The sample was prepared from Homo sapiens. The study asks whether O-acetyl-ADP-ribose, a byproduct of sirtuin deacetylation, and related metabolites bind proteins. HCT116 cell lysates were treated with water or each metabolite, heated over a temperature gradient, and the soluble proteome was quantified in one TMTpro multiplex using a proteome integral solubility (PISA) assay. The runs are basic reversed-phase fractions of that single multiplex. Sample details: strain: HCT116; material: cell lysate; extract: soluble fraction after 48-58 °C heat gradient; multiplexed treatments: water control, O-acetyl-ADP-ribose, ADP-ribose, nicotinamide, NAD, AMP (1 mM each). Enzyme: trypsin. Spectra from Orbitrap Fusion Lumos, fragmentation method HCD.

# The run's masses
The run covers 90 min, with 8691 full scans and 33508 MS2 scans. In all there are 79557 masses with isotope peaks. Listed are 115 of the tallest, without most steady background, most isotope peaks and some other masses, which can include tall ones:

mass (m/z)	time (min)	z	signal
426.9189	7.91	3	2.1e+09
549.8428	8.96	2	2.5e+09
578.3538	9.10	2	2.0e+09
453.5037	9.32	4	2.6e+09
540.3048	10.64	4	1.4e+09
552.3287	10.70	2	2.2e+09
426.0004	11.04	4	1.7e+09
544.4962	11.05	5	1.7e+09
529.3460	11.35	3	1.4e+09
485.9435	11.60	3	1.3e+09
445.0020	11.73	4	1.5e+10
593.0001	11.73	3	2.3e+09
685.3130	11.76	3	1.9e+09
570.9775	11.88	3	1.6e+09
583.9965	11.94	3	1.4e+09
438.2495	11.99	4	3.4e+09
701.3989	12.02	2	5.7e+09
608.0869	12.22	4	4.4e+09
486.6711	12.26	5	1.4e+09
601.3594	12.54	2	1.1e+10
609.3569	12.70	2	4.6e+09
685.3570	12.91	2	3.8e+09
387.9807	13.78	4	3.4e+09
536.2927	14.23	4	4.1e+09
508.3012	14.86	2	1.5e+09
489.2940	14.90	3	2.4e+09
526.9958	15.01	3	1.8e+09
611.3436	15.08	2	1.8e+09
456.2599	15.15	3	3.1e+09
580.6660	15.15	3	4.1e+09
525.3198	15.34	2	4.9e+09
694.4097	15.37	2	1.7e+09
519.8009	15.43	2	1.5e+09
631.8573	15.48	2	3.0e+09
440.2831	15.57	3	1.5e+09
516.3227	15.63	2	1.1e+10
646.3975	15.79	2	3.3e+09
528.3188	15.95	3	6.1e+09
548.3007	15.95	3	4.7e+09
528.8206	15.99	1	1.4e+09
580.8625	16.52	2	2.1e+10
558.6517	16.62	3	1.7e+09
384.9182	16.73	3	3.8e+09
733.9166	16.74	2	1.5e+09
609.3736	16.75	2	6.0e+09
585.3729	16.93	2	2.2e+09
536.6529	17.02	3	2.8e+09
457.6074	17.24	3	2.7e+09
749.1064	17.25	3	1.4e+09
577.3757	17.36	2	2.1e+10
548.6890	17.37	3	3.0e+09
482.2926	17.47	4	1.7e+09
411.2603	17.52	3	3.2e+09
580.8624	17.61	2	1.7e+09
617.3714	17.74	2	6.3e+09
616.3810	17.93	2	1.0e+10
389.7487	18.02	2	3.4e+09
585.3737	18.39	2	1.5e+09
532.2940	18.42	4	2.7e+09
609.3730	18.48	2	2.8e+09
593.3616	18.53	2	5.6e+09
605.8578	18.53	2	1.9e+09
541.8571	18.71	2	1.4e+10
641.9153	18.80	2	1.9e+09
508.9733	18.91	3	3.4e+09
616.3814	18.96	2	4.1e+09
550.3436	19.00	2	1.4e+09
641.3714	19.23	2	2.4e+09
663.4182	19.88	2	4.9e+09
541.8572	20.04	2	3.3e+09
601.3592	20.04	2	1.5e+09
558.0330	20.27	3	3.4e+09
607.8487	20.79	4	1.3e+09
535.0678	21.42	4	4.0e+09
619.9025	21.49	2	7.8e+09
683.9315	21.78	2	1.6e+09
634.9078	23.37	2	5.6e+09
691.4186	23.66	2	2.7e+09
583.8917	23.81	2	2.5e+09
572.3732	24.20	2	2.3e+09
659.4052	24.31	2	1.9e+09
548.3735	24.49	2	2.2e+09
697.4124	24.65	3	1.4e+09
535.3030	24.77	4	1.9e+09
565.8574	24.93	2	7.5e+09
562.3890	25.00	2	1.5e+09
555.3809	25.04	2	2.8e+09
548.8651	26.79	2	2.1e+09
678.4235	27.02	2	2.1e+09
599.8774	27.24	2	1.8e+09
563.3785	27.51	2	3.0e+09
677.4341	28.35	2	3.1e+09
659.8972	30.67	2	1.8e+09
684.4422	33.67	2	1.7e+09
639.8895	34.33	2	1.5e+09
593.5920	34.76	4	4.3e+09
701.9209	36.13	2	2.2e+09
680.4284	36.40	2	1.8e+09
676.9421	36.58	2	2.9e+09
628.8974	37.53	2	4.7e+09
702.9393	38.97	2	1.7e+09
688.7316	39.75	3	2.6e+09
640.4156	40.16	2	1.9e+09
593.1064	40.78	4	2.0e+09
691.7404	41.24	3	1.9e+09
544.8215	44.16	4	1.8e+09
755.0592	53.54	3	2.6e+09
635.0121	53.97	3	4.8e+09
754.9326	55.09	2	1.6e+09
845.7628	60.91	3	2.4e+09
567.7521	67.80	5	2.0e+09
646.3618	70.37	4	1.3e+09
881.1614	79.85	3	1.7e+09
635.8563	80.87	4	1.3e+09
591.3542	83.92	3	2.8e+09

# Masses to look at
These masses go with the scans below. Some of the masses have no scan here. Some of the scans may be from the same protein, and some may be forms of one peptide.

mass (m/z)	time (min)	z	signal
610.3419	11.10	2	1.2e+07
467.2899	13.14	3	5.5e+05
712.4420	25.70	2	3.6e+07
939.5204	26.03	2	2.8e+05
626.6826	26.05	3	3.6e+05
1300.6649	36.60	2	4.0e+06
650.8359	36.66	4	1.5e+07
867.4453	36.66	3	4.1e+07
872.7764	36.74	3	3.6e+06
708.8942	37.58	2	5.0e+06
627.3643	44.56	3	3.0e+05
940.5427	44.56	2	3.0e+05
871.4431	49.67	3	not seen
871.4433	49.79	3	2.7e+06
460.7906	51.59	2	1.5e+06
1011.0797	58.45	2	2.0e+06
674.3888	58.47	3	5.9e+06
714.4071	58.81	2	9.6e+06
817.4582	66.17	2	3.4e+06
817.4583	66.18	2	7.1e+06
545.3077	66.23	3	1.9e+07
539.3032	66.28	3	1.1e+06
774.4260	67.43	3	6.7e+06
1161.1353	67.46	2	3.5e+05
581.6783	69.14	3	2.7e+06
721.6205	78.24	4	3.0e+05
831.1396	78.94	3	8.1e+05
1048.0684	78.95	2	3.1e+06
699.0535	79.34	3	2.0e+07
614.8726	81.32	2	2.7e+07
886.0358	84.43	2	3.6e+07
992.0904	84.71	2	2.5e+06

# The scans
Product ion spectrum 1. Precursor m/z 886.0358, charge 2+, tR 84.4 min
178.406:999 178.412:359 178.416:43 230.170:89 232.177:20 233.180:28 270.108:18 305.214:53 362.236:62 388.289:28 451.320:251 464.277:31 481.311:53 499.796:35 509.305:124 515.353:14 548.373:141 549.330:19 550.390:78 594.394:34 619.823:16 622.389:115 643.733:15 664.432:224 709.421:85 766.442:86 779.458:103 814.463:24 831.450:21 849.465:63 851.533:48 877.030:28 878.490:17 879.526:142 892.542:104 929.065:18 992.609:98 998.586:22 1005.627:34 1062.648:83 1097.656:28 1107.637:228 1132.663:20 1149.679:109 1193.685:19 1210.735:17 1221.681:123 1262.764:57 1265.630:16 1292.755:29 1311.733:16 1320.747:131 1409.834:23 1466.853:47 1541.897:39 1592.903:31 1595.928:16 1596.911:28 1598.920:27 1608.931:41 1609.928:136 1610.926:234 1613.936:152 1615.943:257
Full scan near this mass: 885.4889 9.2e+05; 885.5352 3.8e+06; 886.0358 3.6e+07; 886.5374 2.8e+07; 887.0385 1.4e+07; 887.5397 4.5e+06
Fragment annotation: [(451.320, "y1 +K[TMTpro]"), (550.390, "y2 +V"), (664.432, "y3 +N"), (779.458, "y4 +D"), (892.542, "y5 +L"), (1005.627, "y6 +L"), (1062.648, "y7 +G"), (1149.679, "y8 +S"), (1262.764, "y9 +L"), (1409.834, "y10 +F"), (362.236, "b1 +[TMTpro]-G"), (509.305, "b2 +F"), (622.389, "b3 +L"), (709.421, "b4 +S"), (766.442, "b5 +G"), (879.526, "b6 +L"), (992.609, "b7 +L"), (1107.637, "b8 +D"), (1221.681, "b9 +N"), (1320.747, "b10 +V"), (1132.663, "y8-NH3"), (481.311, "a2"), (594.394, "a3"), (851.533, "a6"), (1193.685, "a9"), (1292.755, "a10"), (877.030, "precursor-H2O++"), (305.214, "cleaved tag")]
Top hit: [TMTpro]-GFLSGLLDNVK[TMTpro] [0.99]
Source protein: Mitochondrial import inner membrane translocase subunit TIM44 (TIMM44, O43615)

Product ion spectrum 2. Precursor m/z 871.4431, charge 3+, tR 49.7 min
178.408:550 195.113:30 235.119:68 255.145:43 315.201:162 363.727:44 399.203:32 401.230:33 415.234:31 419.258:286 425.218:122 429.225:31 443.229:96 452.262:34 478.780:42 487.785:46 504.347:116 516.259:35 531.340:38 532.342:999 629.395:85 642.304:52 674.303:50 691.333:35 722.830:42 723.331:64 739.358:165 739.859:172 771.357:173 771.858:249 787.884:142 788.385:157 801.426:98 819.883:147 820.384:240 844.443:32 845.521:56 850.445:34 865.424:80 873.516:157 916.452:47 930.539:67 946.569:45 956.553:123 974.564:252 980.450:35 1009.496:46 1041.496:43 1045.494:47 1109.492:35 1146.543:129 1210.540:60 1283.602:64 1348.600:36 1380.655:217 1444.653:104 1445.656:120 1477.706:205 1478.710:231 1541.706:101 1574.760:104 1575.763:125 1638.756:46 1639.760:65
Fragment annotation: [(516.259, "y4"), (865.424, "y7 +SVY"), (980.450, "y8 +D"), (1109.492, "y9 +E"), (1210.540, "y10 +T"), (674.303, "y11++ +H"), (1444.653, "y12 +P"), (722.830, "y12++"), (1541.706, "y13 +P"), (771.357, "y13++"), (1638.756, "y14 +P"), (819.883, "y14++"), (419.258, "b1 +[TMTpro]-N"), (532.342, "b2 +L"), (629.395, "b3 +P"), (873.516, "b5 +PF"), (974.564, "b6 +T"), (255.145, "y2-NH3"), (452.262, "y4-CH4SO"), (801.426, "y7-CH4SO"), (916.452, "y8-CH4SO"), (1045.494, "y9-CH4SO"), (1146.543, "y10-CH4SO"), (1283.602, "y11-CH4SO"), (642.304, "y11-CH4SO++"), (1380.655, "y12-CH4SO"), (1477.706, "y13-CH4SO"), (739.358, "y13-CH4SO++"), (1574.760, "y14-CH4SO"), (787.884, "y14-CH4SO++"), (956.553, "b6-H2O"), (504.347, "a2"), (845.521, "a5"), (946.569, "a6"), (195.113, "int. PP"), (235.119, "int. PH"), (429.225, "int. PPPH"), (443.229, "int. PPFT"), (723.331, "y12++ M+1"), (739.859, "y13-CH4SO++ M+1"), (771.858, "y13++ M+1"), (788.385, "y14-CH4SO++ M+1"), (820.384, "y14++ M+1"), (1445.656, "y12 M+1"), (1478.710, "y13-CH4SO M+1"), (1575.763, "y14-CH4SO M+1"), (1639.760, "y14 M+1")]
Top hit: [TMTpro]-NLPPFTPPPHTEDSVYPM[Oxidation]PR [0.98]
Source protein: Nuclear cap-binding protein subunit 1 (NCBP1, Q09161)

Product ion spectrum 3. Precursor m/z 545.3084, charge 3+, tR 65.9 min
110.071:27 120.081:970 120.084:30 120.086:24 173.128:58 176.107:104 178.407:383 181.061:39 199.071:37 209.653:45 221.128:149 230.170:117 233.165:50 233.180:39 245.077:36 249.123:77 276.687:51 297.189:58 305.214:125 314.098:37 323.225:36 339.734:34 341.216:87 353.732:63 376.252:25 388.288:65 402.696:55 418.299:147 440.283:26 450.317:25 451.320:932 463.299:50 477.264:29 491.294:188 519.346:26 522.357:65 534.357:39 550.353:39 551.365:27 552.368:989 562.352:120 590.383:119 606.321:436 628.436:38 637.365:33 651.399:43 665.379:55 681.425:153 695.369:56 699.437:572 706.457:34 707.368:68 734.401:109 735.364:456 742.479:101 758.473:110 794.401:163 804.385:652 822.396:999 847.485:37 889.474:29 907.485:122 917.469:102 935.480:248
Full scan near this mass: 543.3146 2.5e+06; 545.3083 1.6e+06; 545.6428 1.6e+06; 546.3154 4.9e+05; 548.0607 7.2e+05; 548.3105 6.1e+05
Fragment annotation: [(451.320, "y1 +K[TMTpro]"), (552.368, "y2 +T"), (276.687, "y2++"), (699.437, "y3 +F"), (491.294, "b1 +[TMTpro]-W"), (606.321, "b2 +D"), (735.364, "b3 +E"), (822.396, "b4 +S"), (935.480, "b5 +I"), (534.357, "y2-H2O"), (681.425, "y3-H2O"), (341.216, "y3-H2O++"), (804.385, "b4-H2O"), (917.469, "b5-H2O"), (463.299, "a1"), (707.368, "a3"), (794.401, "a4"), (907.485, "a5"), (221.128, "int. FT-CO"), (245.077, "int. DE"), (249.123, "int. FT"), (120.081, "Imm-F"), (305.214, "cleaved tag")]
Top hit: [TMTpro]-WDESIFTK[TMTpro] [0.99]
Source protein: Tetraspanin-14 (TSPAN14, Q8NG11)

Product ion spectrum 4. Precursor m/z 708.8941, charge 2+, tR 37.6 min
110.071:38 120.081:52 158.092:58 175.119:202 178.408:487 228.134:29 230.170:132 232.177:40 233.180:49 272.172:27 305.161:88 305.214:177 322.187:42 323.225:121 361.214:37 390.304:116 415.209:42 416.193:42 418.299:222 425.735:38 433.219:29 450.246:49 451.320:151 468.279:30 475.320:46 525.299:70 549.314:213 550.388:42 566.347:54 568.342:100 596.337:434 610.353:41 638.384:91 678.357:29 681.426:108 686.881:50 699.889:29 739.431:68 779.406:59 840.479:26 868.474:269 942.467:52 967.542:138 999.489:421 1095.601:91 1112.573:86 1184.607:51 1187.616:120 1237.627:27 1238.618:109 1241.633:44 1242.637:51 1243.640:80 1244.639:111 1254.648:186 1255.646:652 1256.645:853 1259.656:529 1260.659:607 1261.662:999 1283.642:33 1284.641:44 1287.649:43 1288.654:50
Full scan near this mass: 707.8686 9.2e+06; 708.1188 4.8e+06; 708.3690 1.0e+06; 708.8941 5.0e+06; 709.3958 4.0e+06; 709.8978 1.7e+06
Fragment annotation: nothing assigned
Top hit: no reliable match

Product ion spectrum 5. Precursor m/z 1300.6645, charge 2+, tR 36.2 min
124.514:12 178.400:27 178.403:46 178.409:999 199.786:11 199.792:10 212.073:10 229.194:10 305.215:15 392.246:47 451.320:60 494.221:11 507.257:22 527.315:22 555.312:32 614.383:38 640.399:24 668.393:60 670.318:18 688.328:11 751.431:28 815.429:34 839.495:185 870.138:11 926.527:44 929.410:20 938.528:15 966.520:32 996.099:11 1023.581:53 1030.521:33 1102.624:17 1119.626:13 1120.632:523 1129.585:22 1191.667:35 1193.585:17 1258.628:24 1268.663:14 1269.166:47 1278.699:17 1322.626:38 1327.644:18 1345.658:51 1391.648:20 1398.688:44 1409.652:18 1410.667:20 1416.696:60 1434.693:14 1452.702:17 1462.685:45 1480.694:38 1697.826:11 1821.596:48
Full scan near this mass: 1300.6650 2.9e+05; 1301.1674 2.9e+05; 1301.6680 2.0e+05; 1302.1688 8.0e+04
Fragment annotation: [(451.320, "y1 +K[TMTpro]"), (614.383, "y2 +Y"), (839.495, "y4 +PQ"), (926.527, "y5 +S"), (1023.581, "y6 +P"), (1120.632, "y7 +P"), (1191.667, "y8 +A"), (1278.699, "y9 +S"), (392.246, "b1 +[TMTpro]-S"), (555.312, "b2 +Y"), (668.393, "b3 +L"), (815.429, "b4 +M[Oxidation]"), (1030.521, "b6 +TN"), (1193.585, "b7 +Y"), (1322.626, "b8 +E"), (1409.652, "b9 +S"), (1480.694, "b10 +A"), (1102.624, "y7-H2O"), (751.431, "b4-CH4SO"), (966.520, "b6-CH4SO"), (1129.585, "b7-CH4SO"), (1258.628, "b8-CH4SO"), (1345.658, "b9-CH4SO"), (1391.648, "b9-H2O"), (1416.696, "b10-CH4SO"), (1462.685, "b10-H2O"), (1697.826, "b13-CH4SO"), (527.315, "a2"), (640.399, "a3"), (1452.702, "a10"), (1268.663, "precursor-CH4SO++"), (507.257, "int. PPSPQ"), (670.318, "int. PPSPQY"), (305.215, "cleaved tag"), (1410.667, "b9 M+1")]
Top hit: [TMTpro]-SYLM[Oxidation]TNYESAPPSPQYK[TMTpro] [0.99]
Source protein: Gamma-glutamylcyclotransferase (GGCT, O75223)

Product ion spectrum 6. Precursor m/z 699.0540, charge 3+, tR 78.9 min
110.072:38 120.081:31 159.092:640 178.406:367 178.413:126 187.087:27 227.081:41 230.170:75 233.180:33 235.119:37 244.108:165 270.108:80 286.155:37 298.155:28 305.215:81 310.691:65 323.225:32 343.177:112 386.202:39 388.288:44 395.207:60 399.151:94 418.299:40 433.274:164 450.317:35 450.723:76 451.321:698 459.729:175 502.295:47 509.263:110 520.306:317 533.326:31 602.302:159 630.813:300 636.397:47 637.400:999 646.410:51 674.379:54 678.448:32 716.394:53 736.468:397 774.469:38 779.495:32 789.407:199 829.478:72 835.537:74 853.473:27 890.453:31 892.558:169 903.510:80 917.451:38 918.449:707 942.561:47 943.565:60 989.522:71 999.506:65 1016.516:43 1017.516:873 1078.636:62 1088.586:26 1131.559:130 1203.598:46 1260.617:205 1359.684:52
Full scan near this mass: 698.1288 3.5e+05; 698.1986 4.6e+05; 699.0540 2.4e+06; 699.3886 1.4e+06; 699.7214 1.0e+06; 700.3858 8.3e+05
Fragment annotation: [(451.321, "y1 +K[TMTpro]"), (637.400, "y2 +W"), (736.468, "y3 +V"), (835.537, "y4 +V"), (892.558, "y5 +G"), (1078.636, "y6 +W"), (433.274, "b1 +[TMTpro]-Q"), (520.306, "b2 +S"), (674.379, "b4 +PG"), (789.407, "b5 +D"), (918.449, "b6 +E"), (1017.516, "b7 +V"), (1203.598, "b8 +W"), (1260.617, "b9 +G"), (1359.684, "b10 +V"), (310.691, "y2-NH3++"), (502.295, "b2-H2O"), (999.506, "b7-H2O"), (890.453, "a6"), (989.522, "a7"), (244.108, "int. WG"), (270.108, "int. PGD"), (286.155, "int. VW"), (343.177, "int. VWG"), (399.151, "int. PGDE"), (159.092, "Imm-W"), (305.215, "cleaved tag")]
Top hit: [TMTpro]-QSPGDEVWGVVWK[TMTpro] [0.99]
Source protein: Gamma-glutamylcyclotransferase (GGCT, O75223)

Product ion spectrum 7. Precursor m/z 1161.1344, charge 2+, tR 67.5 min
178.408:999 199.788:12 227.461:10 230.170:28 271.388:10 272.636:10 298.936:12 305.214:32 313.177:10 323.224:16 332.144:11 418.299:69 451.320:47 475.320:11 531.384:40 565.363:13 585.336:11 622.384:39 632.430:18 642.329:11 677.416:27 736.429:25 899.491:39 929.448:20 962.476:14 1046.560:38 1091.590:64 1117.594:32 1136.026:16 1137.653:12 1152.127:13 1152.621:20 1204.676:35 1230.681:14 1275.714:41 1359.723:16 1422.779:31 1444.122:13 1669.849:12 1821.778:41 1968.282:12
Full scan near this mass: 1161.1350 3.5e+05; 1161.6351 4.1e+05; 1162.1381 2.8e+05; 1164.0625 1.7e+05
Fragment annotation: [(451.320, "y1 +K[TMTpro]"), (565.363, "y2 +N"), (622.384, "y3 +G"), (736.429, "y4 +N"), (899.491, "y5 +Y"), (1046.560, "y6 +F"), (1117.594, "y7 +A"), (1230.681, "y8 +I"), (1359.723, "y9 +E"), (418.299, "b1 +[TMTpro]-L"), (531.384, "b2 +I"), (632.430, "b3 +T"), (1091.590, "b7"), (1204.676, "b8 +I"), (1275.714, "b9 +A"), (1422.779, "b10 +F"), (1152.127, "precursor-H2O++"), (1152.621, "precursor-NH3++"), (305.214, "cleaved tag")]
Top hit: [TMTpro]-LITNSEEIAFYNGNK[TMTpro] [0.99]
Source protein: ATP-binding cassette sub-family D member 3 (ABCD3, P28288)

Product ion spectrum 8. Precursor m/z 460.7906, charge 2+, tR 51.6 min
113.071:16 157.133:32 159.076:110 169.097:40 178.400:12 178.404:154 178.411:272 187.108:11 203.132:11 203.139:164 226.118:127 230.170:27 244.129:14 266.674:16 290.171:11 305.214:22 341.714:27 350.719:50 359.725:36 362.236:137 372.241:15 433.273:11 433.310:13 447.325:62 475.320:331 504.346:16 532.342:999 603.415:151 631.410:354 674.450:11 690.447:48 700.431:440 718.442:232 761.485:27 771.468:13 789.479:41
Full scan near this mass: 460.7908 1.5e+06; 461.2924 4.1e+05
Fragment annotation: [(203.139, "y2 +AL"), (290.171, "y3 +S"), (362.236, "b1 +[TMTpro]-G"), (475.320, "b2 +L"), (532.342, "b3 +G"), (631.410, "b4 +V"), (718.442, "b5 +S"), (789.479, "b6 +A"), (700.431, "b5-H2O"), (771.468, "b6-H2O"), (447.325, "a2"), (504.346, "a3"), (603.415, "a4"), (690.447, "a5"), (761.485, "a6"), (159.076, "int. SA"), (169.097, "int. VS-H2O"), (187.108, "int. VS"), (226.118, "int. GVS-H2O"), (244.129, "int. GVS"), (305.214, "cleaved tag")]
Top hit: [TMTpro]-GLGVSAL [0.99]
Source protein: tRNA (34-2'-O)-methyltransferase regulator WDR6 (WDR6, Q9NNW5)

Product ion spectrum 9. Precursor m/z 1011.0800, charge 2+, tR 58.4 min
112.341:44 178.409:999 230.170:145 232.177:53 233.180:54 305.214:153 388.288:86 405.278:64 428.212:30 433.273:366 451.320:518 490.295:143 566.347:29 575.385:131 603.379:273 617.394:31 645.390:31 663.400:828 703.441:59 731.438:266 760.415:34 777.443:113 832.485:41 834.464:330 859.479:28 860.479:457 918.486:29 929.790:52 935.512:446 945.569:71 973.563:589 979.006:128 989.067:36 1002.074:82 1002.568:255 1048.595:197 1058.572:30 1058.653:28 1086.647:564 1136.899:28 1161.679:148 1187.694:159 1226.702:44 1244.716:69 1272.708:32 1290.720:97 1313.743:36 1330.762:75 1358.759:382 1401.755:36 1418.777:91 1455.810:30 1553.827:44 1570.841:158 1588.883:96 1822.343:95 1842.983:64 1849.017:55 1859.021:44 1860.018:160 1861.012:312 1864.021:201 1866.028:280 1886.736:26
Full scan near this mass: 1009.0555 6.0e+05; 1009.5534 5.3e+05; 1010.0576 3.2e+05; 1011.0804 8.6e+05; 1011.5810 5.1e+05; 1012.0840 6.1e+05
Fragment annotation: [(451.320, "y1 +K[TMTpro]"), (566.347, "y2 +D"), (663.400, "y3 +P"), (777.443, "y4 +N"), (834.464, "y5 +G"), (935.512, "y6 +T"), (1048.595, "y7 +I"), (1161.679, "y8 +L"), (1290.720, "y9 +E"), (1418.777, "y10 +Q"), (1588.883, "y12 +GL"), (433.273, "b1 +[TMTpro]-Q"), (490.295, "b2 +G"), (603.379, "b3 +L"), (731.438, "b4 +Q"), (860.479, "b5 +E"), (973.563, "b6 +L"), (1086.647, "b7 +I"), (1187.694, "b8 +T"), (1244.716, "b9 +G"), (1358.759, "b10 +N"), (1455.810, "b11 +P"), (1570.841, "b12 +D"), (645.390, "y3-H2O"), (760.415, "y4-NH3"), (918.486, "y6-NH3"), (1272.708, "y9-H2O"), (1401.755, "y10-NH3"), (1226.702, "b9-H2O"), (405.278, "a1"), (575.385, "a3"), (703.441, "a4"), (832.485, "a5"), (945.569, "a6"), (1058.653, "a7"), (1330.762, "a10"), (1002.074, "precursor-H2O++"), (1002.568, "precursor-NH3++"), (428.212, "int. GLQE"), (305.214, "cleaved tag")]
Top hit: [TMTpro]-QGLQELITGNPDK[TMTpro] [0.99]
Source protein: Fanconi anemia group G protein (FANCG, O15287)

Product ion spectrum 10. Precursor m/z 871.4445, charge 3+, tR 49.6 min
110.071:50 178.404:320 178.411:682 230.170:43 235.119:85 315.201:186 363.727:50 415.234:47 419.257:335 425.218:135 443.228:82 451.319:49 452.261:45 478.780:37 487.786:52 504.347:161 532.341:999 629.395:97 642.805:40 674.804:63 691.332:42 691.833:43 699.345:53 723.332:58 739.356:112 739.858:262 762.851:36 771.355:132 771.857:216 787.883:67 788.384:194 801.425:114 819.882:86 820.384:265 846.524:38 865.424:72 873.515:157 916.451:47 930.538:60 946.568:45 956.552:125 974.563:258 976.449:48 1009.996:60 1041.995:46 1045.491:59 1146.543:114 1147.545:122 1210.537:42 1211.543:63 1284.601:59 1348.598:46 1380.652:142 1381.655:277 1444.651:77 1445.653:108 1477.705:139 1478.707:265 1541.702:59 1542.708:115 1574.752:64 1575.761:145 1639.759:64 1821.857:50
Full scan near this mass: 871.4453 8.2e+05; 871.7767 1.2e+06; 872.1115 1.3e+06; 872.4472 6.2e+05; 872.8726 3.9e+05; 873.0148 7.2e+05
Same precursor as scan 2 and at about the same time. Shared peaks include scan 2's b5, b6, y7, y10, y12, y13, y13++ and y14++.
Fragment annotation: [(865.424, "y7"), (1210.537, "y10 +TED"), (1444.651, "y12 +PH"), (1541.702, "y13 +P"), (771.355, "y13++"), (819.882, "y14++ +P"), (419.257, "b1 +[TMTpro]-N"), (532.341, "b2 +L"), (629.395, "b3 +P"), (873.515, "b5 +PF"), (974.563, "b6 +T"), (452.261, "y4-CH4SO"), (801.425, "y7-CH4SO"), (916.451, "y8-CH4SO"), (1045.491, "y9-CH4SO"), (1146.543, "y10-CH4SO"), (1380.652, "y12-CH4SO"), (1477.705, "y13-CH4SO"), (739.356, "y13-CH4SO++"), (1574.752, "y14-CH4SO"), (787.883, "y14-CH4SO++"), (956.552, "b6-H2O"), (504.347, "a2"), (946.568, "a6"), (443.228, "int. PPFT"), (110.071, "Imm-H"), (771.857, "y13++ M+1"), (1147.545, "y10-CH4SO M+1"), (1445.653, "y12 M+1")]
Top hit: [TMTpro]-NLPPFTPPPHTEDSVYPM[Oxidation]PR [0.90]
Source protein: Nuclear cap-binding protein subunit 1 (NCBP1, Q09161)

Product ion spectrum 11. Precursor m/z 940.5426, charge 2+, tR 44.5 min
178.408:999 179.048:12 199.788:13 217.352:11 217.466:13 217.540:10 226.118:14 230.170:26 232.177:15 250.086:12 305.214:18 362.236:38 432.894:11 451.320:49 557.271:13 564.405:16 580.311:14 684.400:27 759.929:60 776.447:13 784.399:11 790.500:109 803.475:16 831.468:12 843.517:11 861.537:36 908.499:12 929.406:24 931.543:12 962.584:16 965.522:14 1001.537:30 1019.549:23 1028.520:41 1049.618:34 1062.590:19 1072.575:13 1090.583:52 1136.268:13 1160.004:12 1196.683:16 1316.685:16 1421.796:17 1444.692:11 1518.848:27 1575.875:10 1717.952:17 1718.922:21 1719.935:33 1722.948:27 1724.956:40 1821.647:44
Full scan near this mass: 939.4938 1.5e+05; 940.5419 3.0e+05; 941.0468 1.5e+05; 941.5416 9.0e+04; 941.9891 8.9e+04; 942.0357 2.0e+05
Fragment annotation: [(451.320, "y1 +K[TMTpro]"), (564.405, "y2 +I"), (790.500, "y4 +PE"), (861.537, "y5 +A"), (962.584, "y6 +T"), (1049.618, "y7 +S"), (1196.683, "y8 +F"), (1421.796, "y10 +PQ"), (1518.848, "y11 +P"), (759.929, "y11++"), (362.236, "b1 +[TMTpro]-G"), (684.400, "b4 +PPQ"), (831.468, "b5 +F"), (1019.549, "b7 +ST"), (1090.583, "b8 +A"), (1316.685, "b10 +PE"), (1001.537, "b7-H2O"), (1072.575, "b8-H2O"), (803.475, "a5"), (1062.590, "a8"), (931.543, "precursor-H2O++"), (557.271, "int. PPQFS"), (305.214, "cleaved tag")]
Top hit: [TMTpro]-GPPQFSTAPEIK[TMTpro] [0.99]
Source protein: CCR4-NOT transcription complex subunit 3 (CNOT3, O75175)

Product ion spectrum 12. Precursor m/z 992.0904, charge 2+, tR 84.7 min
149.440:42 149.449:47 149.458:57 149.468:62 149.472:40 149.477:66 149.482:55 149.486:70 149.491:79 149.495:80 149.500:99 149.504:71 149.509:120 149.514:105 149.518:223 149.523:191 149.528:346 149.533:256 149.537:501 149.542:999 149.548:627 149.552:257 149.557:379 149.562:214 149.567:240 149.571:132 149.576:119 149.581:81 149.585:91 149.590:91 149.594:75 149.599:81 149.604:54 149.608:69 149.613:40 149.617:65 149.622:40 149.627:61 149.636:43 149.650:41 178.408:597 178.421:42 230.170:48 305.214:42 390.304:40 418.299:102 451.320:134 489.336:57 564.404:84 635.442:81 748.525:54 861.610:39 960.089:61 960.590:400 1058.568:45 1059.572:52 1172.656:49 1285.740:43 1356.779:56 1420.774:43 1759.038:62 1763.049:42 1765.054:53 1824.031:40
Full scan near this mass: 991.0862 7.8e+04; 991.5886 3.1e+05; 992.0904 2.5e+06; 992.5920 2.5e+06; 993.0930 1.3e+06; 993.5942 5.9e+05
Fragment annotation: [(451.320, "y1 +K[TMTpro]"), (564.404, "y2 +L"), (635.442, "y3 +A"), (748.525, "y4 +L"), (861.610, "y5 +L"), (418.299, "b1 +[TMTpro]-L"), (489.336, "b2 +A"), (1058.568, "b7-CH4SO"), (390.304, "a1"), (960.089, "precursor-CH4SO++"), (305.214, "cleaved tag"), (1059.572, "b7-CH4SO M+1")]
Top hit: [TMTpro]-LAM[Oxidation]LEEDLLALK[TMTpro] [0.90]
Source protein: 3-hydroxyisobutyryl-CoA hydrolase, mitochondrial (HIBCH, Q6NVY1)

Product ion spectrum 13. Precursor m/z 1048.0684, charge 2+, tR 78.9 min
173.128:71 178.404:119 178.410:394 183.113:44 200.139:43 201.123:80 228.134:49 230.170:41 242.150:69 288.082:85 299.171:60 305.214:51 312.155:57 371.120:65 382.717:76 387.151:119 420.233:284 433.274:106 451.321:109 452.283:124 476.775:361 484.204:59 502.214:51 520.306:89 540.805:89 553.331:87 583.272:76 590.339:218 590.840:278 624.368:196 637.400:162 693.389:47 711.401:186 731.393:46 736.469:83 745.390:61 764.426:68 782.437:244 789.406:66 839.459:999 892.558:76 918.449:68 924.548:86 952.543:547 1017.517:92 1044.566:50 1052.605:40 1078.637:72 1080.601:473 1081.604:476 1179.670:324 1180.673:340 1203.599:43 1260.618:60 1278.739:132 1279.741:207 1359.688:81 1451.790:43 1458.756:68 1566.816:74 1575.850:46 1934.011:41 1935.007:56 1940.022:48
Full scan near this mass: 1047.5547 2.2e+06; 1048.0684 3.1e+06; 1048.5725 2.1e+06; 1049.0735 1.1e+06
The same neutral mass as scan 6, in a different charge state and at about the same time. The peaks in common include that scan's b8, b9, b10, y1, y2, y3, y5 and y6.
Fragment annotation: [(451.321, "y1 +K[TMTpro]"), (637.400, "y2 +W"), (736.469, "y3 +V"), (892.558, "y5 +GV"), (1078.637, "y6 +W"), (1575.850, "y11"), (433.274, "b1 +[TMTpro]-Q"), (520.306, "b2 +S"), (789.406, "b5 +PGD"), (918.449, "b6 +E"), (1017.517, "b7 +V"), (1203.599, "b8 +W"), (1260.618, "b9 +G"), (1359.688, "b10 +V"), (1458.756, "b11 +V"), (731.393, "y10-NH3++"), (305.214, "cleaved tag")]
Top hit: [TMTpro]-QSPGDEVWGVVWK[TMTpro] [0.90]
Source protein: Gamma-glutamylcyclotransferase (GGCT, O75223)

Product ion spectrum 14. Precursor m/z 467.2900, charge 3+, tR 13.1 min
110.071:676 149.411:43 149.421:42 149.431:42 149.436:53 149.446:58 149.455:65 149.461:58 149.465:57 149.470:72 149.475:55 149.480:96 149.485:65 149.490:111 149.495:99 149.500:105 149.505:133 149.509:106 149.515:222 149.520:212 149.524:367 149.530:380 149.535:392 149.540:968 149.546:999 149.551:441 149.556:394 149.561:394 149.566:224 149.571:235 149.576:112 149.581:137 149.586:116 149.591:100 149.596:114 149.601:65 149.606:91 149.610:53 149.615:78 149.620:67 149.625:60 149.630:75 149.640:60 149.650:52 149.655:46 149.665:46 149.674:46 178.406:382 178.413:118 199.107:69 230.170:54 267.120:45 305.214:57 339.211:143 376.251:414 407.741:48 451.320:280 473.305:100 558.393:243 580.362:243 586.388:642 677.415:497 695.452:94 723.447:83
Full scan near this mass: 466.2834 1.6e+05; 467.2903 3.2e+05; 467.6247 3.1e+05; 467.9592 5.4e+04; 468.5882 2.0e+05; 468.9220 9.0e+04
Fragment annotation: [(451.320, "y1 +K[TMTpro]"), (580.362, "y2 +E"), (677.415, "y3 +P"), (339.211, "y3++"), (407.741, "y4++ +H"), (376.251, "b1 +[TMTpro]-A"), (473.305, "b2 +P"), (586.388, "b3 +L"), (723.447, "b4 +H"), (558.393, "a3"), (695.452, "a4"), (110.071, "Imm-H"), (305.214, "cleaved tag")]
Top hit: [TMTpro]-APLHPEK[TMTpro] [0.99]
Source protein: Mitochondrial disaggregase (CLPB, Q9H078)

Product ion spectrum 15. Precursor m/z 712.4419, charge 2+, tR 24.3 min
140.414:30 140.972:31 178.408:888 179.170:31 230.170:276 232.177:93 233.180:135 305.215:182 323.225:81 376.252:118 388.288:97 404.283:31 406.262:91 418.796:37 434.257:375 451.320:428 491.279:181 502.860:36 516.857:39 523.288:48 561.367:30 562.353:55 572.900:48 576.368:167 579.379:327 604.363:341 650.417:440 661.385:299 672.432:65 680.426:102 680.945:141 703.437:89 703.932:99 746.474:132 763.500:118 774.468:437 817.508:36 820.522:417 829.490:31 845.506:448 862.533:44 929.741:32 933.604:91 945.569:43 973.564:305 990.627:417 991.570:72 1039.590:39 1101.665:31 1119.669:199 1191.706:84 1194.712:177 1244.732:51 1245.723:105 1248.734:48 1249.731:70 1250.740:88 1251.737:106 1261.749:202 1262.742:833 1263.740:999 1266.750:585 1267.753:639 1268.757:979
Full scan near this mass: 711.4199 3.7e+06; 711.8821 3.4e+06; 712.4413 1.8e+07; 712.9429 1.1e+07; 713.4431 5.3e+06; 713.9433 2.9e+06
Fragment annotation: [(451.320, "y1 +K[TMTpro]"), (579.379, "y2 +Q"), (650.417, "y3 +A"), (763.500, "y4 +L"), (820.522, "y5 +G"), (933.604, "y6 +L"), (990.627, "y7 +G"), (434.257, "b1 +[TMTpro]-E"), (491.279, "b2 +G"), (604.363, "b3 +L"), (661.385, "b4 +G"), (774.468, "b5 +L"), (845.506, "b6 +A"), (973.564, "b7 +Q"), (561.367, "y2-H2O"), (562.353, "y2-NH3"), (746.474, "y4-NH3"), (406.262, "a1"), (576.368, "a3"), (817.508, "a6"), (945.569, "a7"), (703.437, "precursor-H2O++"), (703.932, "precursor-NH3++"), (305.215, "cleaved tag")]
Top hit: [TMTpro]-EGLGLAQK[TMTpro] [0.99]
Source protein: CCR4-NOT transcription complex subunit 3 (CNOT3, O75175)

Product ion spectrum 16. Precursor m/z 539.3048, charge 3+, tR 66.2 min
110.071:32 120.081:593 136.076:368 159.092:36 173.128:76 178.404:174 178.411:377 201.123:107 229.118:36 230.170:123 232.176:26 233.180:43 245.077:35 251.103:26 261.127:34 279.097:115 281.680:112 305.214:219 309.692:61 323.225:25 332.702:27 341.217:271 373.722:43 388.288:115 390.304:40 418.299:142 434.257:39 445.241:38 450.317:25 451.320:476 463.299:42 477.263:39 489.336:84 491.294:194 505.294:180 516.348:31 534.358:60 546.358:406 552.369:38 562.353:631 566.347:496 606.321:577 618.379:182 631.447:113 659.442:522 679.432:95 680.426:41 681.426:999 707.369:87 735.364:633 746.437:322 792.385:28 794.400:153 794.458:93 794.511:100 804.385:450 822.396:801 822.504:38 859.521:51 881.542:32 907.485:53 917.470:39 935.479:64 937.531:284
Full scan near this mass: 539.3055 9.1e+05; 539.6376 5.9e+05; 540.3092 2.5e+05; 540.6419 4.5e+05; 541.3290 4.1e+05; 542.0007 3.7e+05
Against scan 3, this peptide measures about 18.01 Da lighter. Shared peaks include that scan's b1, b2, b3, b4, b5 and y1. Moved by the same mass: that scan's y2 to 534.358, y3 to 681.426.
Fragment annotation: [(451.320, "y1 +K[TMTpro]"), (534.358, "y2 +T[Dehydrated]"), (681.426, "y3 +F"), (341.217, "y3++"), (794.511, "y4 +I"), (881.542, "y5 +S"), (491.294, "b1 +[TMTpro]-W"), (606.321, "b2 +D"), (735.364, "b3 +E"), (822.396, "b4 +S"), (935.479, "b5 +I"), (516.348, "y2-H2O"), (332.702, "y3-NH3++"), (804.385, "b4-H2O"), (917.470, "b5-H2O"), (463.299, "a1"), (707.369, "a3"), (794.400, "a4"), (907.485, "a5"), (173.128, "int. SI-CO"), (201.123, "int. SI"), (245.077, "int. DE"), (120.081, "Imm-F"), (159.092, "Imm-W"), (305.214, "cleaved tag")]
Top hit: [TMTpro]-WDESIFT[Dehydrated]K[TMTpro] [0.90]
Source protein: Tetraspanin-14 (TSPAN14, Q8NG11)

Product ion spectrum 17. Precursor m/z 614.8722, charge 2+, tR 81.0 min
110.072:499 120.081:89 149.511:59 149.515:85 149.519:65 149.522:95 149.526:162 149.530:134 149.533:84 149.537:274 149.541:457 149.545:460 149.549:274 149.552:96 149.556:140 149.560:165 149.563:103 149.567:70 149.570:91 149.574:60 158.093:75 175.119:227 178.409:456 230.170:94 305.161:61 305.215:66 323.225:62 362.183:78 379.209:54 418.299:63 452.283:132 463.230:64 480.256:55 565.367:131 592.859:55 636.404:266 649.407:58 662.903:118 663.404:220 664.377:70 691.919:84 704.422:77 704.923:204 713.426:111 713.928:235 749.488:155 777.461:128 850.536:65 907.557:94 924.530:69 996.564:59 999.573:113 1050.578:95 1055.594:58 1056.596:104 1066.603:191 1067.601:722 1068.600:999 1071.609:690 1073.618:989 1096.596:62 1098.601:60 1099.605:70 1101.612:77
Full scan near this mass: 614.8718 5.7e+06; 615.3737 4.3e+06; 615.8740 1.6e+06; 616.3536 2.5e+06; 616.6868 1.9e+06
Fragment annotation: [(175.119, "y1 +R"), (379.209, "y3 +GF"), (480.256, "y4 +T"), (664.377, "y6 +AL"), (777.461, "y7 +L"), (452.283, "b1 +[TMTpro]-F"), (565.367, "b2 +L"), (636.404, "b3 +A"), (749.488, "b4 +L"), (850.536, "b5 +T"), (907.557, "b6 +G"), (158.093, "y1-NH3"), (305.161, "y2-NH3"), (362.183, "y3-NH3"), (463.230, "y4-NH3"), (120.081, "Imm-F"), (305.215, "cleaved tag")]
Top hit: [TMTpro]-FLALTGFR [0.99]
Source protein: 3-hydroxyisobutyryl-CoA hydrolase, mitochondrial (HIBCH, Q6NVY1)

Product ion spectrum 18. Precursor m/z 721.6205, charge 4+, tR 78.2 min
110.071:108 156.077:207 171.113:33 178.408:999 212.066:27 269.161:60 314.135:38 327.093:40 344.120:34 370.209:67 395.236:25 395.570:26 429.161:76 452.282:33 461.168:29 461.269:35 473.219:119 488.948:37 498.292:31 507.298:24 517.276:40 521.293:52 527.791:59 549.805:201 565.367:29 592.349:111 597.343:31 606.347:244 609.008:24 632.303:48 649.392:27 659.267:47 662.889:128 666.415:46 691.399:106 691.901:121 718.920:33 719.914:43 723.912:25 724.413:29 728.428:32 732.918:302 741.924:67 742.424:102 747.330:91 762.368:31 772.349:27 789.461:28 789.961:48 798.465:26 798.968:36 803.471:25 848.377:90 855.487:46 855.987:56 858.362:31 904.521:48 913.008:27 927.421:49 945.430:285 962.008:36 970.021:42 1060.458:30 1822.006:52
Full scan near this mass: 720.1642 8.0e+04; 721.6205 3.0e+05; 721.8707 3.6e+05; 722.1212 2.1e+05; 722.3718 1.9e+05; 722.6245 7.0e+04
Fragment annotation: [(156.077, "y1 +H"), (269.161, "y2 +L"), (370.209, "y3 +T"), (517.276, "y4 +F"), (632.303, "y5 +D"), (747.330, "y6 +D"), (848.377, "y7 +T"), (945.430, "y8 +P"), (473.219, "y8++"), (1060.458, "y9 +D"), (452.282, "b1 +[TMTpro]-F"), (565.367, "b2 +L"), (666.415, "b3 +T"), (803.471, "b4 +H"), (904.521, "b5 +T"), (521.293, "b6++ +H"), (549.805, "b7++ +G"), (606.347, "b8++ +L"), (662.889, "b9++ +L"), (691.399, "b10++ +G"), (461.269, "b10+++"), (741.924, "b11++ +T"), (798.465, "b12++ +L"), (855.487, "b13++ +N"), (970.021, "b15++ +ND"), (927.421, "y8-H2O"), (597.343, "b8-H2O++"), (732.918, "b11-H2O++"), (789.461, "b12-H2O++"), (171.113, "int. GL"), (314.135, "int. DPT"), (344.120, "int. NND"), (429.161, "int. DPTD"), (110.071, "Imm-H"), (691.901, "b10++ M+1"), (742.424, "b11++ M+1"), (789.961, "b12-H2O++ M+1"), (798.968, "b12++ M+1"), (855.987, "b13++ M+1")]
Top hit: [TMTpro]-FLTHTHGLLGTLNNDPTDDFTLH [0.99]
Source protein: Sushi domain-containing protein 2 (SUSD2, Q9UGT4)

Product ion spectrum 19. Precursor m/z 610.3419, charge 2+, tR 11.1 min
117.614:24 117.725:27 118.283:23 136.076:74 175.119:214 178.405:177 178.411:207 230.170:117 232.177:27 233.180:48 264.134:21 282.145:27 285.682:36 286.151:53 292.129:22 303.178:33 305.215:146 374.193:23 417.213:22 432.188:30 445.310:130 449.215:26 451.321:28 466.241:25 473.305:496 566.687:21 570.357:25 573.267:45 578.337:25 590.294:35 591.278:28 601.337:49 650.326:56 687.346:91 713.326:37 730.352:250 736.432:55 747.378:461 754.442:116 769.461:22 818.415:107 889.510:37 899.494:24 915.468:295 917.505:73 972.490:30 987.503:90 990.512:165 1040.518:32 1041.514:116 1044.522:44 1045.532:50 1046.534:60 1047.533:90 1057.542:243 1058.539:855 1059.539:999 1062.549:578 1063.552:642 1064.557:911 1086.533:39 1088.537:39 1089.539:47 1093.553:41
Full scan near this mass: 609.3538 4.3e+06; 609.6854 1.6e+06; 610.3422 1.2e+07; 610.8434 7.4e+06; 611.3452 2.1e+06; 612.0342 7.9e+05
Fragment annotation: [(175.119, "y1 +R"), (303.178, "y2 +Q"), (466.241, "y3 +Y"), (650.326, "y5 +PS"), (747.378, "y6 +P"), (374.193, "y6++"), (818.415, "y7 +A"), (473.305, "b2 +[TMTpro]-PA"), (570.357, "b3 +P"), (754.442, "b5 +PS"), (917.505, "b6 +Y"), (286.151, "y2-NH3"), (449.215, "y3-NH3"), (730.352, "y6-NH3"), (736.432, "b5-H2O"), (899.494, "b6-H2O"), (445.310, "a2"), (889.510, "a6"), (601.337, "precursor-H2O++"), (264.134, "int. PPS-H2O"), (282.145, "int. PPS"), (573.267, "int. PPSYQ"), (136.076, "Imm-Y"), (305.215, "cleaved tag")]
Top hit: [TMTpro]-PAPPSYQR [0.99]
Source protein: Sushi domain-containing protein 2 (SUSD2, Q9UGT4)

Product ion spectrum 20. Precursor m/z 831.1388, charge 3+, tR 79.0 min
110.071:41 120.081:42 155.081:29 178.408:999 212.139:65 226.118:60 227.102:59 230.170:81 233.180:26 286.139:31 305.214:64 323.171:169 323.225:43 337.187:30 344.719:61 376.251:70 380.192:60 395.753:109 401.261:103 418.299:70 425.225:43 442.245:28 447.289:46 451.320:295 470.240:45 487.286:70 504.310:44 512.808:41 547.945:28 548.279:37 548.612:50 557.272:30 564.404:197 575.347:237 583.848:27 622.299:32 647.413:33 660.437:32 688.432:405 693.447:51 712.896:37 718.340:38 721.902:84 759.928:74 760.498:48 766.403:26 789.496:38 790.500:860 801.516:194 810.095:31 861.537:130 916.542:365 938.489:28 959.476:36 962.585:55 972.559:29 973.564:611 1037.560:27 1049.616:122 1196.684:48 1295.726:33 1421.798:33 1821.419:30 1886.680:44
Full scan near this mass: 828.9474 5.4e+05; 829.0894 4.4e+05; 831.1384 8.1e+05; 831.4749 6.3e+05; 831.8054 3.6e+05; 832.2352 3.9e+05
Against scan 11, the neutral mass is about 611.32 Da heavier. Shared peaks include that scan's y2, y4, y5, y6, y7, y8, y10 and y11++. Shifted by that mass: scan 11's b1 to 973.564 (b8 here), b4 to 1295.726 (b11 here).
Fragment annotation: [(451.320, "y1 +K[TMTpro]"), (564.404, "y2 +I"), (693.447, "y3 +E"), (790.500, "y4 +P"), (395.753, "y4++"), (861.537, "y5 +A"), (962.585, "y6 +T"), (1049.616, "y7 +S"), (1196.684, "y8 +F"), (1421.798, "y10 +PQ"), (759.928, "y11++ +P"), (376.251, "b1 +[TMTpro]-A"), (447.289, "b2 +A"), (504.310, "b3 +G"), (575.347, "b4 +A"), (688.432, "b5 +L"), (801.516, "b6 +L"), (916.542, "b7 +N[Deamidated]"), (973.564, "b8 +G"), (1295.726, "b11 +PPQ"), (660.437, "a5"), (155.081, "int. GP"), (226.118, "int. PQ"), (227.102, "int. PE"), (286.139, "int. LN[Deamidated]G"), (323.171, "int. PPQ"), (380.192, "int. GPPQ"), (470.240, "int. PPQF"), (557.272, "int. PPQFS"), (120.081, "Imm-F"), (305.214, "cleaved tag")]
Top hit: [TMTpro]-AAGALLN[Deamidated]GPPQFSTAPEIK[TMTpro] [0.99]
Source protein: CCR4-NOT transcription complex subunit 3 (CNOT3, O75175)

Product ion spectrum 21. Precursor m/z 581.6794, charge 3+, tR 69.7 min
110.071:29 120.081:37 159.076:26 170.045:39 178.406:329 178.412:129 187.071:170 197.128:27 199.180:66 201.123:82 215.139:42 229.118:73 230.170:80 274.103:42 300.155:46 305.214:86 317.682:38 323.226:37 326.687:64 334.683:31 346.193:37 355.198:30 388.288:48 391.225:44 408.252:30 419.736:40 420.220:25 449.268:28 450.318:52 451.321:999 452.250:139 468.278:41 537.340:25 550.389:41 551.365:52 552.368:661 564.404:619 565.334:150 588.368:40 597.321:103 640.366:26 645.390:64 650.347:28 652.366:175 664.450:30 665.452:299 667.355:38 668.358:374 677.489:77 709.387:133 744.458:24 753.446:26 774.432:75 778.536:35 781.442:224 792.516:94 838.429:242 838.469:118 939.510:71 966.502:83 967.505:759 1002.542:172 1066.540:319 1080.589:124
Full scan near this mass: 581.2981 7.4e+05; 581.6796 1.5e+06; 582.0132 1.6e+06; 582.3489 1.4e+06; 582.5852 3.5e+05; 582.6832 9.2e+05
Fragment annotation: [(451.321, "y1 +K[TMTpro]"), (564.404, "y2 +L"), (677.489, "y3 +I"), (792.516, "y4 +D"), (452.250, "b1 +[TMTpro]-M[Oxidation]"), (565.334, "b2 +I"), (652.366, "b3 +S"), (709.387, "b4 +G"), (838.429, "b5 +E"), (1066.540, "b7 +LD"), (588.368, "b3-CH4SO"), (645.390, "b4-CH4SO"), (774.432, "b5-CH4SO"), (1002.542, "b7-CH4SO"), (537.340, "a2"), (274.103, "int. SGE"), (300.155, "int. GEL"), (305.214, "cleaved tag")]
Top hit: [TMTpro]-M[Oxidation]ISGELDILK[TMTpro] [0.99]
Source protein: Mitochondrial import inner membrane translocase subunit TIM44 (TIMM44, O43615)

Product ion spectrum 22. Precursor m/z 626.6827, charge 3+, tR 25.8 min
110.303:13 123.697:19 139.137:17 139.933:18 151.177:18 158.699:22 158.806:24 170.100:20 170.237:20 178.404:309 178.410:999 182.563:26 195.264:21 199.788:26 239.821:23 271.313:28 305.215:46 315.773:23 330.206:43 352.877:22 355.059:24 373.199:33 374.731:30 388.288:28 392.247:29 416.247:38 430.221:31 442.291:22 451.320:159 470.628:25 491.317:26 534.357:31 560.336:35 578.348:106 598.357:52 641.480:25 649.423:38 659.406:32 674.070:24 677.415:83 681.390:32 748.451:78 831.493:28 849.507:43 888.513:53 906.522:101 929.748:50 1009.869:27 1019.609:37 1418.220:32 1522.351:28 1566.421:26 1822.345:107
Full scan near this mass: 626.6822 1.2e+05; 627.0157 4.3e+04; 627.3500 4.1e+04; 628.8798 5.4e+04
Fragment annotation: [(451.320, "y1 +K[TMTpro]"), (598.357, "y2 +M[Oxidation]"), (373.199, "y3++ +M[Oxidation]"), (430.221, "y4++ +N"), (392.247, "b1 +[TMTpro]-S"), (491.317, "b2 +V"), (578.348, "b3 +S"), (677.415, "b4 +V"), (748.451, "b5 +A"), (849.507, "b6 +T"), (906.522, "b7 +G"), (1019.609, "b8 +L"), (534.357, "y2-CH4SO"), (681.390, "y3-CH4SO"), (560.336, "b3-H2O"), (659.406, "b4-H2O"), (831.493, "b6-H2O"), (888.513, "b7-H2O"), (649.423, "a4"), (305.215, "cleaved tag")]
Top hit: [TMTpro]-SVSVATGLNM[Oxidation]M[Oxidation]K[TMTpro] [0.99]
Source protein: BAR/IMD domain-containing adapter protein 2-like 1 (BAIAP2L1, Q9UHR4)

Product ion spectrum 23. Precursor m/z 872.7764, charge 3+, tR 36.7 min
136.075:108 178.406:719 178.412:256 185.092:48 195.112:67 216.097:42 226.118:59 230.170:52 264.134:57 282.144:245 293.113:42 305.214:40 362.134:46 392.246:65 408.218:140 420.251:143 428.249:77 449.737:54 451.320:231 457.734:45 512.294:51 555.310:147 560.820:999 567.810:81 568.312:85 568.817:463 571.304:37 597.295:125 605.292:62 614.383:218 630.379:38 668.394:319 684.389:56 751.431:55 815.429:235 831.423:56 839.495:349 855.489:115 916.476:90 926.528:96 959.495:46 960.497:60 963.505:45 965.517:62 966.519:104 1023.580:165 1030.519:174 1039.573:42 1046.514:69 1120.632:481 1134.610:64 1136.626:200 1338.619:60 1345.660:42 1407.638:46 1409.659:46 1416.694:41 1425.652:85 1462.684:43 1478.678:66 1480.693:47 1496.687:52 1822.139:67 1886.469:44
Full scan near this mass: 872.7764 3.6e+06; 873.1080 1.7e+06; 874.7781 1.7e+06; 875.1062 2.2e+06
Compared with scan 5, the neutral mass is about 15.99 Da heavier. Recurring here: scan 5's b2, b3, y1, y2, y4, y5, y6 and y7. Moved by the same mass: scan 5's b4 to 831.423, b6 to 1046.514, b8 to 1338.619, b9 to 1425.652, b10 to 1496.687.
Fragment annotation: [(451.320, "y1 +K[TMTpro]"), (614.383, "y2 +Y"), (839.495, "y4 +PQ"), (420.251, "y4++"), (926.528, "y5 +S"), (1023.580, "y6 +P"), (512.294, "y6++"), (1120.632, "y7 +P"), (560.820, "y7++"), (392.246, "b1 +[TMTpro]-S"), (555.310, "b2 +Y"), (668.394, "b3 +L"), (831.423, "b4 +M[Dioxidation]"), (1046.514, "b6 +TN"), (1338.619, "b8 +YE"), (1425.652, "b9 +S"), (1496.687, "b10 +A"), (1407.638, "b9-H2O"), (1478.678, "b10-H2O"), (185.092, "int. PS"), (195.112, "int. PP"), (216.097, "int. TN"), (226.118, "int. PQ"), (264.134, "int. PPS-H2O"), (282.144, "int. PPS"), (293.113, "int. YE"), (136.075, "Imm-Y"), (305.214, "cleaved tag")]
Top hit: [TMTpro]-SYLM[Dioxidation]TNYESAPPSPQYK[TMTpro] [0.90]
Source protein: Gamma-glutamylcyclotransferase (GGCT, O75223)

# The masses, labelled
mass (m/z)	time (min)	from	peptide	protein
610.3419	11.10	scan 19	[TMTpro]-PAPPSYQR	SUSD2
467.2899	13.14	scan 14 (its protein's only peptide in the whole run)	[TMTpro]-APLHPEK[TMTpro]	CLPB (rests on one peptide)
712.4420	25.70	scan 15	[TMTpro]-EGLGLAQK[TMTpro]	CNOT3
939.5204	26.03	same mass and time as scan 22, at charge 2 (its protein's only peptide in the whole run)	[TMTpro]-SVSVATGLNM[Oxidation]M[Oxidation]K[TMTpro]	BAIAP2L1 (rests on one peptide)
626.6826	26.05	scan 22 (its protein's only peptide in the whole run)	[TMTpro]-SVSVATGLNM[Oxidation]M[Oxidation]K[TMTpro]	BAIAP2L1 (rests on one peptide)
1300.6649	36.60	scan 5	[TMTpro]-SYLM[Oxidation]TNYESAPPSPQYK[TMTpro]	GGCT
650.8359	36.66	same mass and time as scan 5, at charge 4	[TMTpro]-SYLM[Oxidation]TNYESAPPSPQYK[TMTpro]	GGCT
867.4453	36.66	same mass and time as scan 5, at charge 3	[TMTpro]-SYLM[Oxidation]TNYESAPPSPQYK[TMTpro]	GGCT
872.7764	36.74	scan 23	[TMTpro]-SYLM[Dioxidation]TNYESAPPSPQYK[TMTpro]	GGCT
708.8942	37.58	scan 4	not assigned	-
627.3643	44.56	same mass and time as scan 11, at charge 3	[TMTpro]-GPPQFSTAPEIK[TMTpro]	CNOT3
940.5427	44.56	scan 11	[TMTpro]-GPPQFSTAPEIK[TMTpro]	CNOT3
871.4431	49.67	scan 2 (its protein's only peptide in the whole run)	[TMTpro]-NLPPFTPPPHTEDSVYPM[Oxidation]PR	NCBP1 (rests on one peptide)
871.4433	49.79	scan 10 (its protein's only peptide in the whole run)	[TMTpro]-NLPPFTPPPHTEDSVYPM[Oxidation]PR	NCBP1 (rests on one peptide)
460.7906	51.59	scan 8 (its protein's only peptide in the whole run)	[TMTpro]-GLGVSAL	WDR6 (rests on one peptide)
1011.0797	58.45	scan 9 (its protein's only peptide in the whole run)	[TMTpro]-QGLQELITGNPDK[TMTpro]	FANCG (rests on one peptide)
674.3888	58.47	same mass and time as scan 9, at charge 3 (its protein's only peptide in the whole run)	[TMTpro]-QGLQELITGNPDK[TMTpro]	FANCG (rests on one peptide)
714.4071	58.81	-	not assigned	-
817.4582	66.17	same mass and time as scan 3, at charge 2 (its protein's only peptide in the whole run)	[TMTpro]-WDESIFTK[TMTpro]	TSPAN14 (rests on one peptide)
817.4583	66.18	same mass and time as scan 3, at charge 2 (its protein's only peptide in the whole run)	[TMTpro]-WDESIFTK[TMTpro]	TSPAN14 (rests on one peptide)
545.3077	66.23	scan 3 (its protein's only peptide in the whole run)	[TMTpro]-WDESIFTK[TMTpro]	TSPAN14 (rests on one peptide)
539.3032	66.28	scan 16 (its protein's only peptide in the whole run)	[TMTpro]-WDESIFT[Dehydrated]K[TMTpro]	TSPAN14 (rests on one peptide)
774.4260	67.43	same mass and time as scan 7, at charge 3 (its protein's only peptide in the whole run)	[TMTpro]-LITNSEEIAFYNGNK[TMTpro]	ABCD3 (rests on one peptide)
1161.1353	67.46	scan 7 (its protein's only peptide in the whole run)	[TMTpro]-LITNSEEIAFYNGNK[TMTpro]	ABCD3 (rests on one peptide)
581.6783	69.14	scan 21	[TMTpro]-M[Oxidation]ISGELDILK[TMTpro]	TIMM44
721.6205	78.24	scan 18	[TMTpro]-FLTHTHGLLGTLNNDPTDDFTLH	SUSD2
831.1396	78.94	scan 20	[TMTpro]-AAGALLN[Deamidated]GPPQFSTAPEIK[TMTpro]	CNOT3
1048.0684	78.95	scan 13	[TMTpro]-QSPGDEVWGVVWK[TMTpro]	GGCT
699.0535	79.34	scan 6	[TMTpro]-QSPGDEVWGVVWK[TMTpro]	GGCT
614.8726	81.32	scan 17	[TMTpro]-FLALTGFR	HIBCH
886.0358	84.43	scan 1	[TMTpro]-GFLSGLLDNVK[TMTpro]	TIMM44
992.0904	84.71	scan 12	[TMTpro]-LAM[Oxidation]LEEDLLALK[TMTpro]	HIBCH

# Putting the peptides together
- Scans 1 and 21: 2 peptides of Mitochondrial import inner membrane translocase subunit TIM44 (TIMM44, O43615). These scans cover residues 58-68 and 331-340 of its 452 residues.
- Scans 5, 6, 13 and 23: 2 peptides of Gamma-glutamylcyclotransferase (GGCT, O75223). These scans cover residues 73-85 and 124-140 of its 188 residues.
- Scans 11, 15 and 20: 3 peptides of CCR4-NOT transcription complex subunit 3 (CNOT3, O75175). These scans cover residues 106-113 and 517-535 of its 753 residues.
- Scans 12 and 17: 2 peptides of 3-hydroxyisobutyryl-CoA hydrolase, mitochondrial (HIBCH, Q6NVY1). These scans cover residues 194-201 and 222-233 of its 386 residues.
- Scans 18 and 19: 2 peptides of Sushi domain-containing protein 2 (SUSD2, Q9UGT4). These scans cover residues 236-243 and 588-610 of its 822 residues.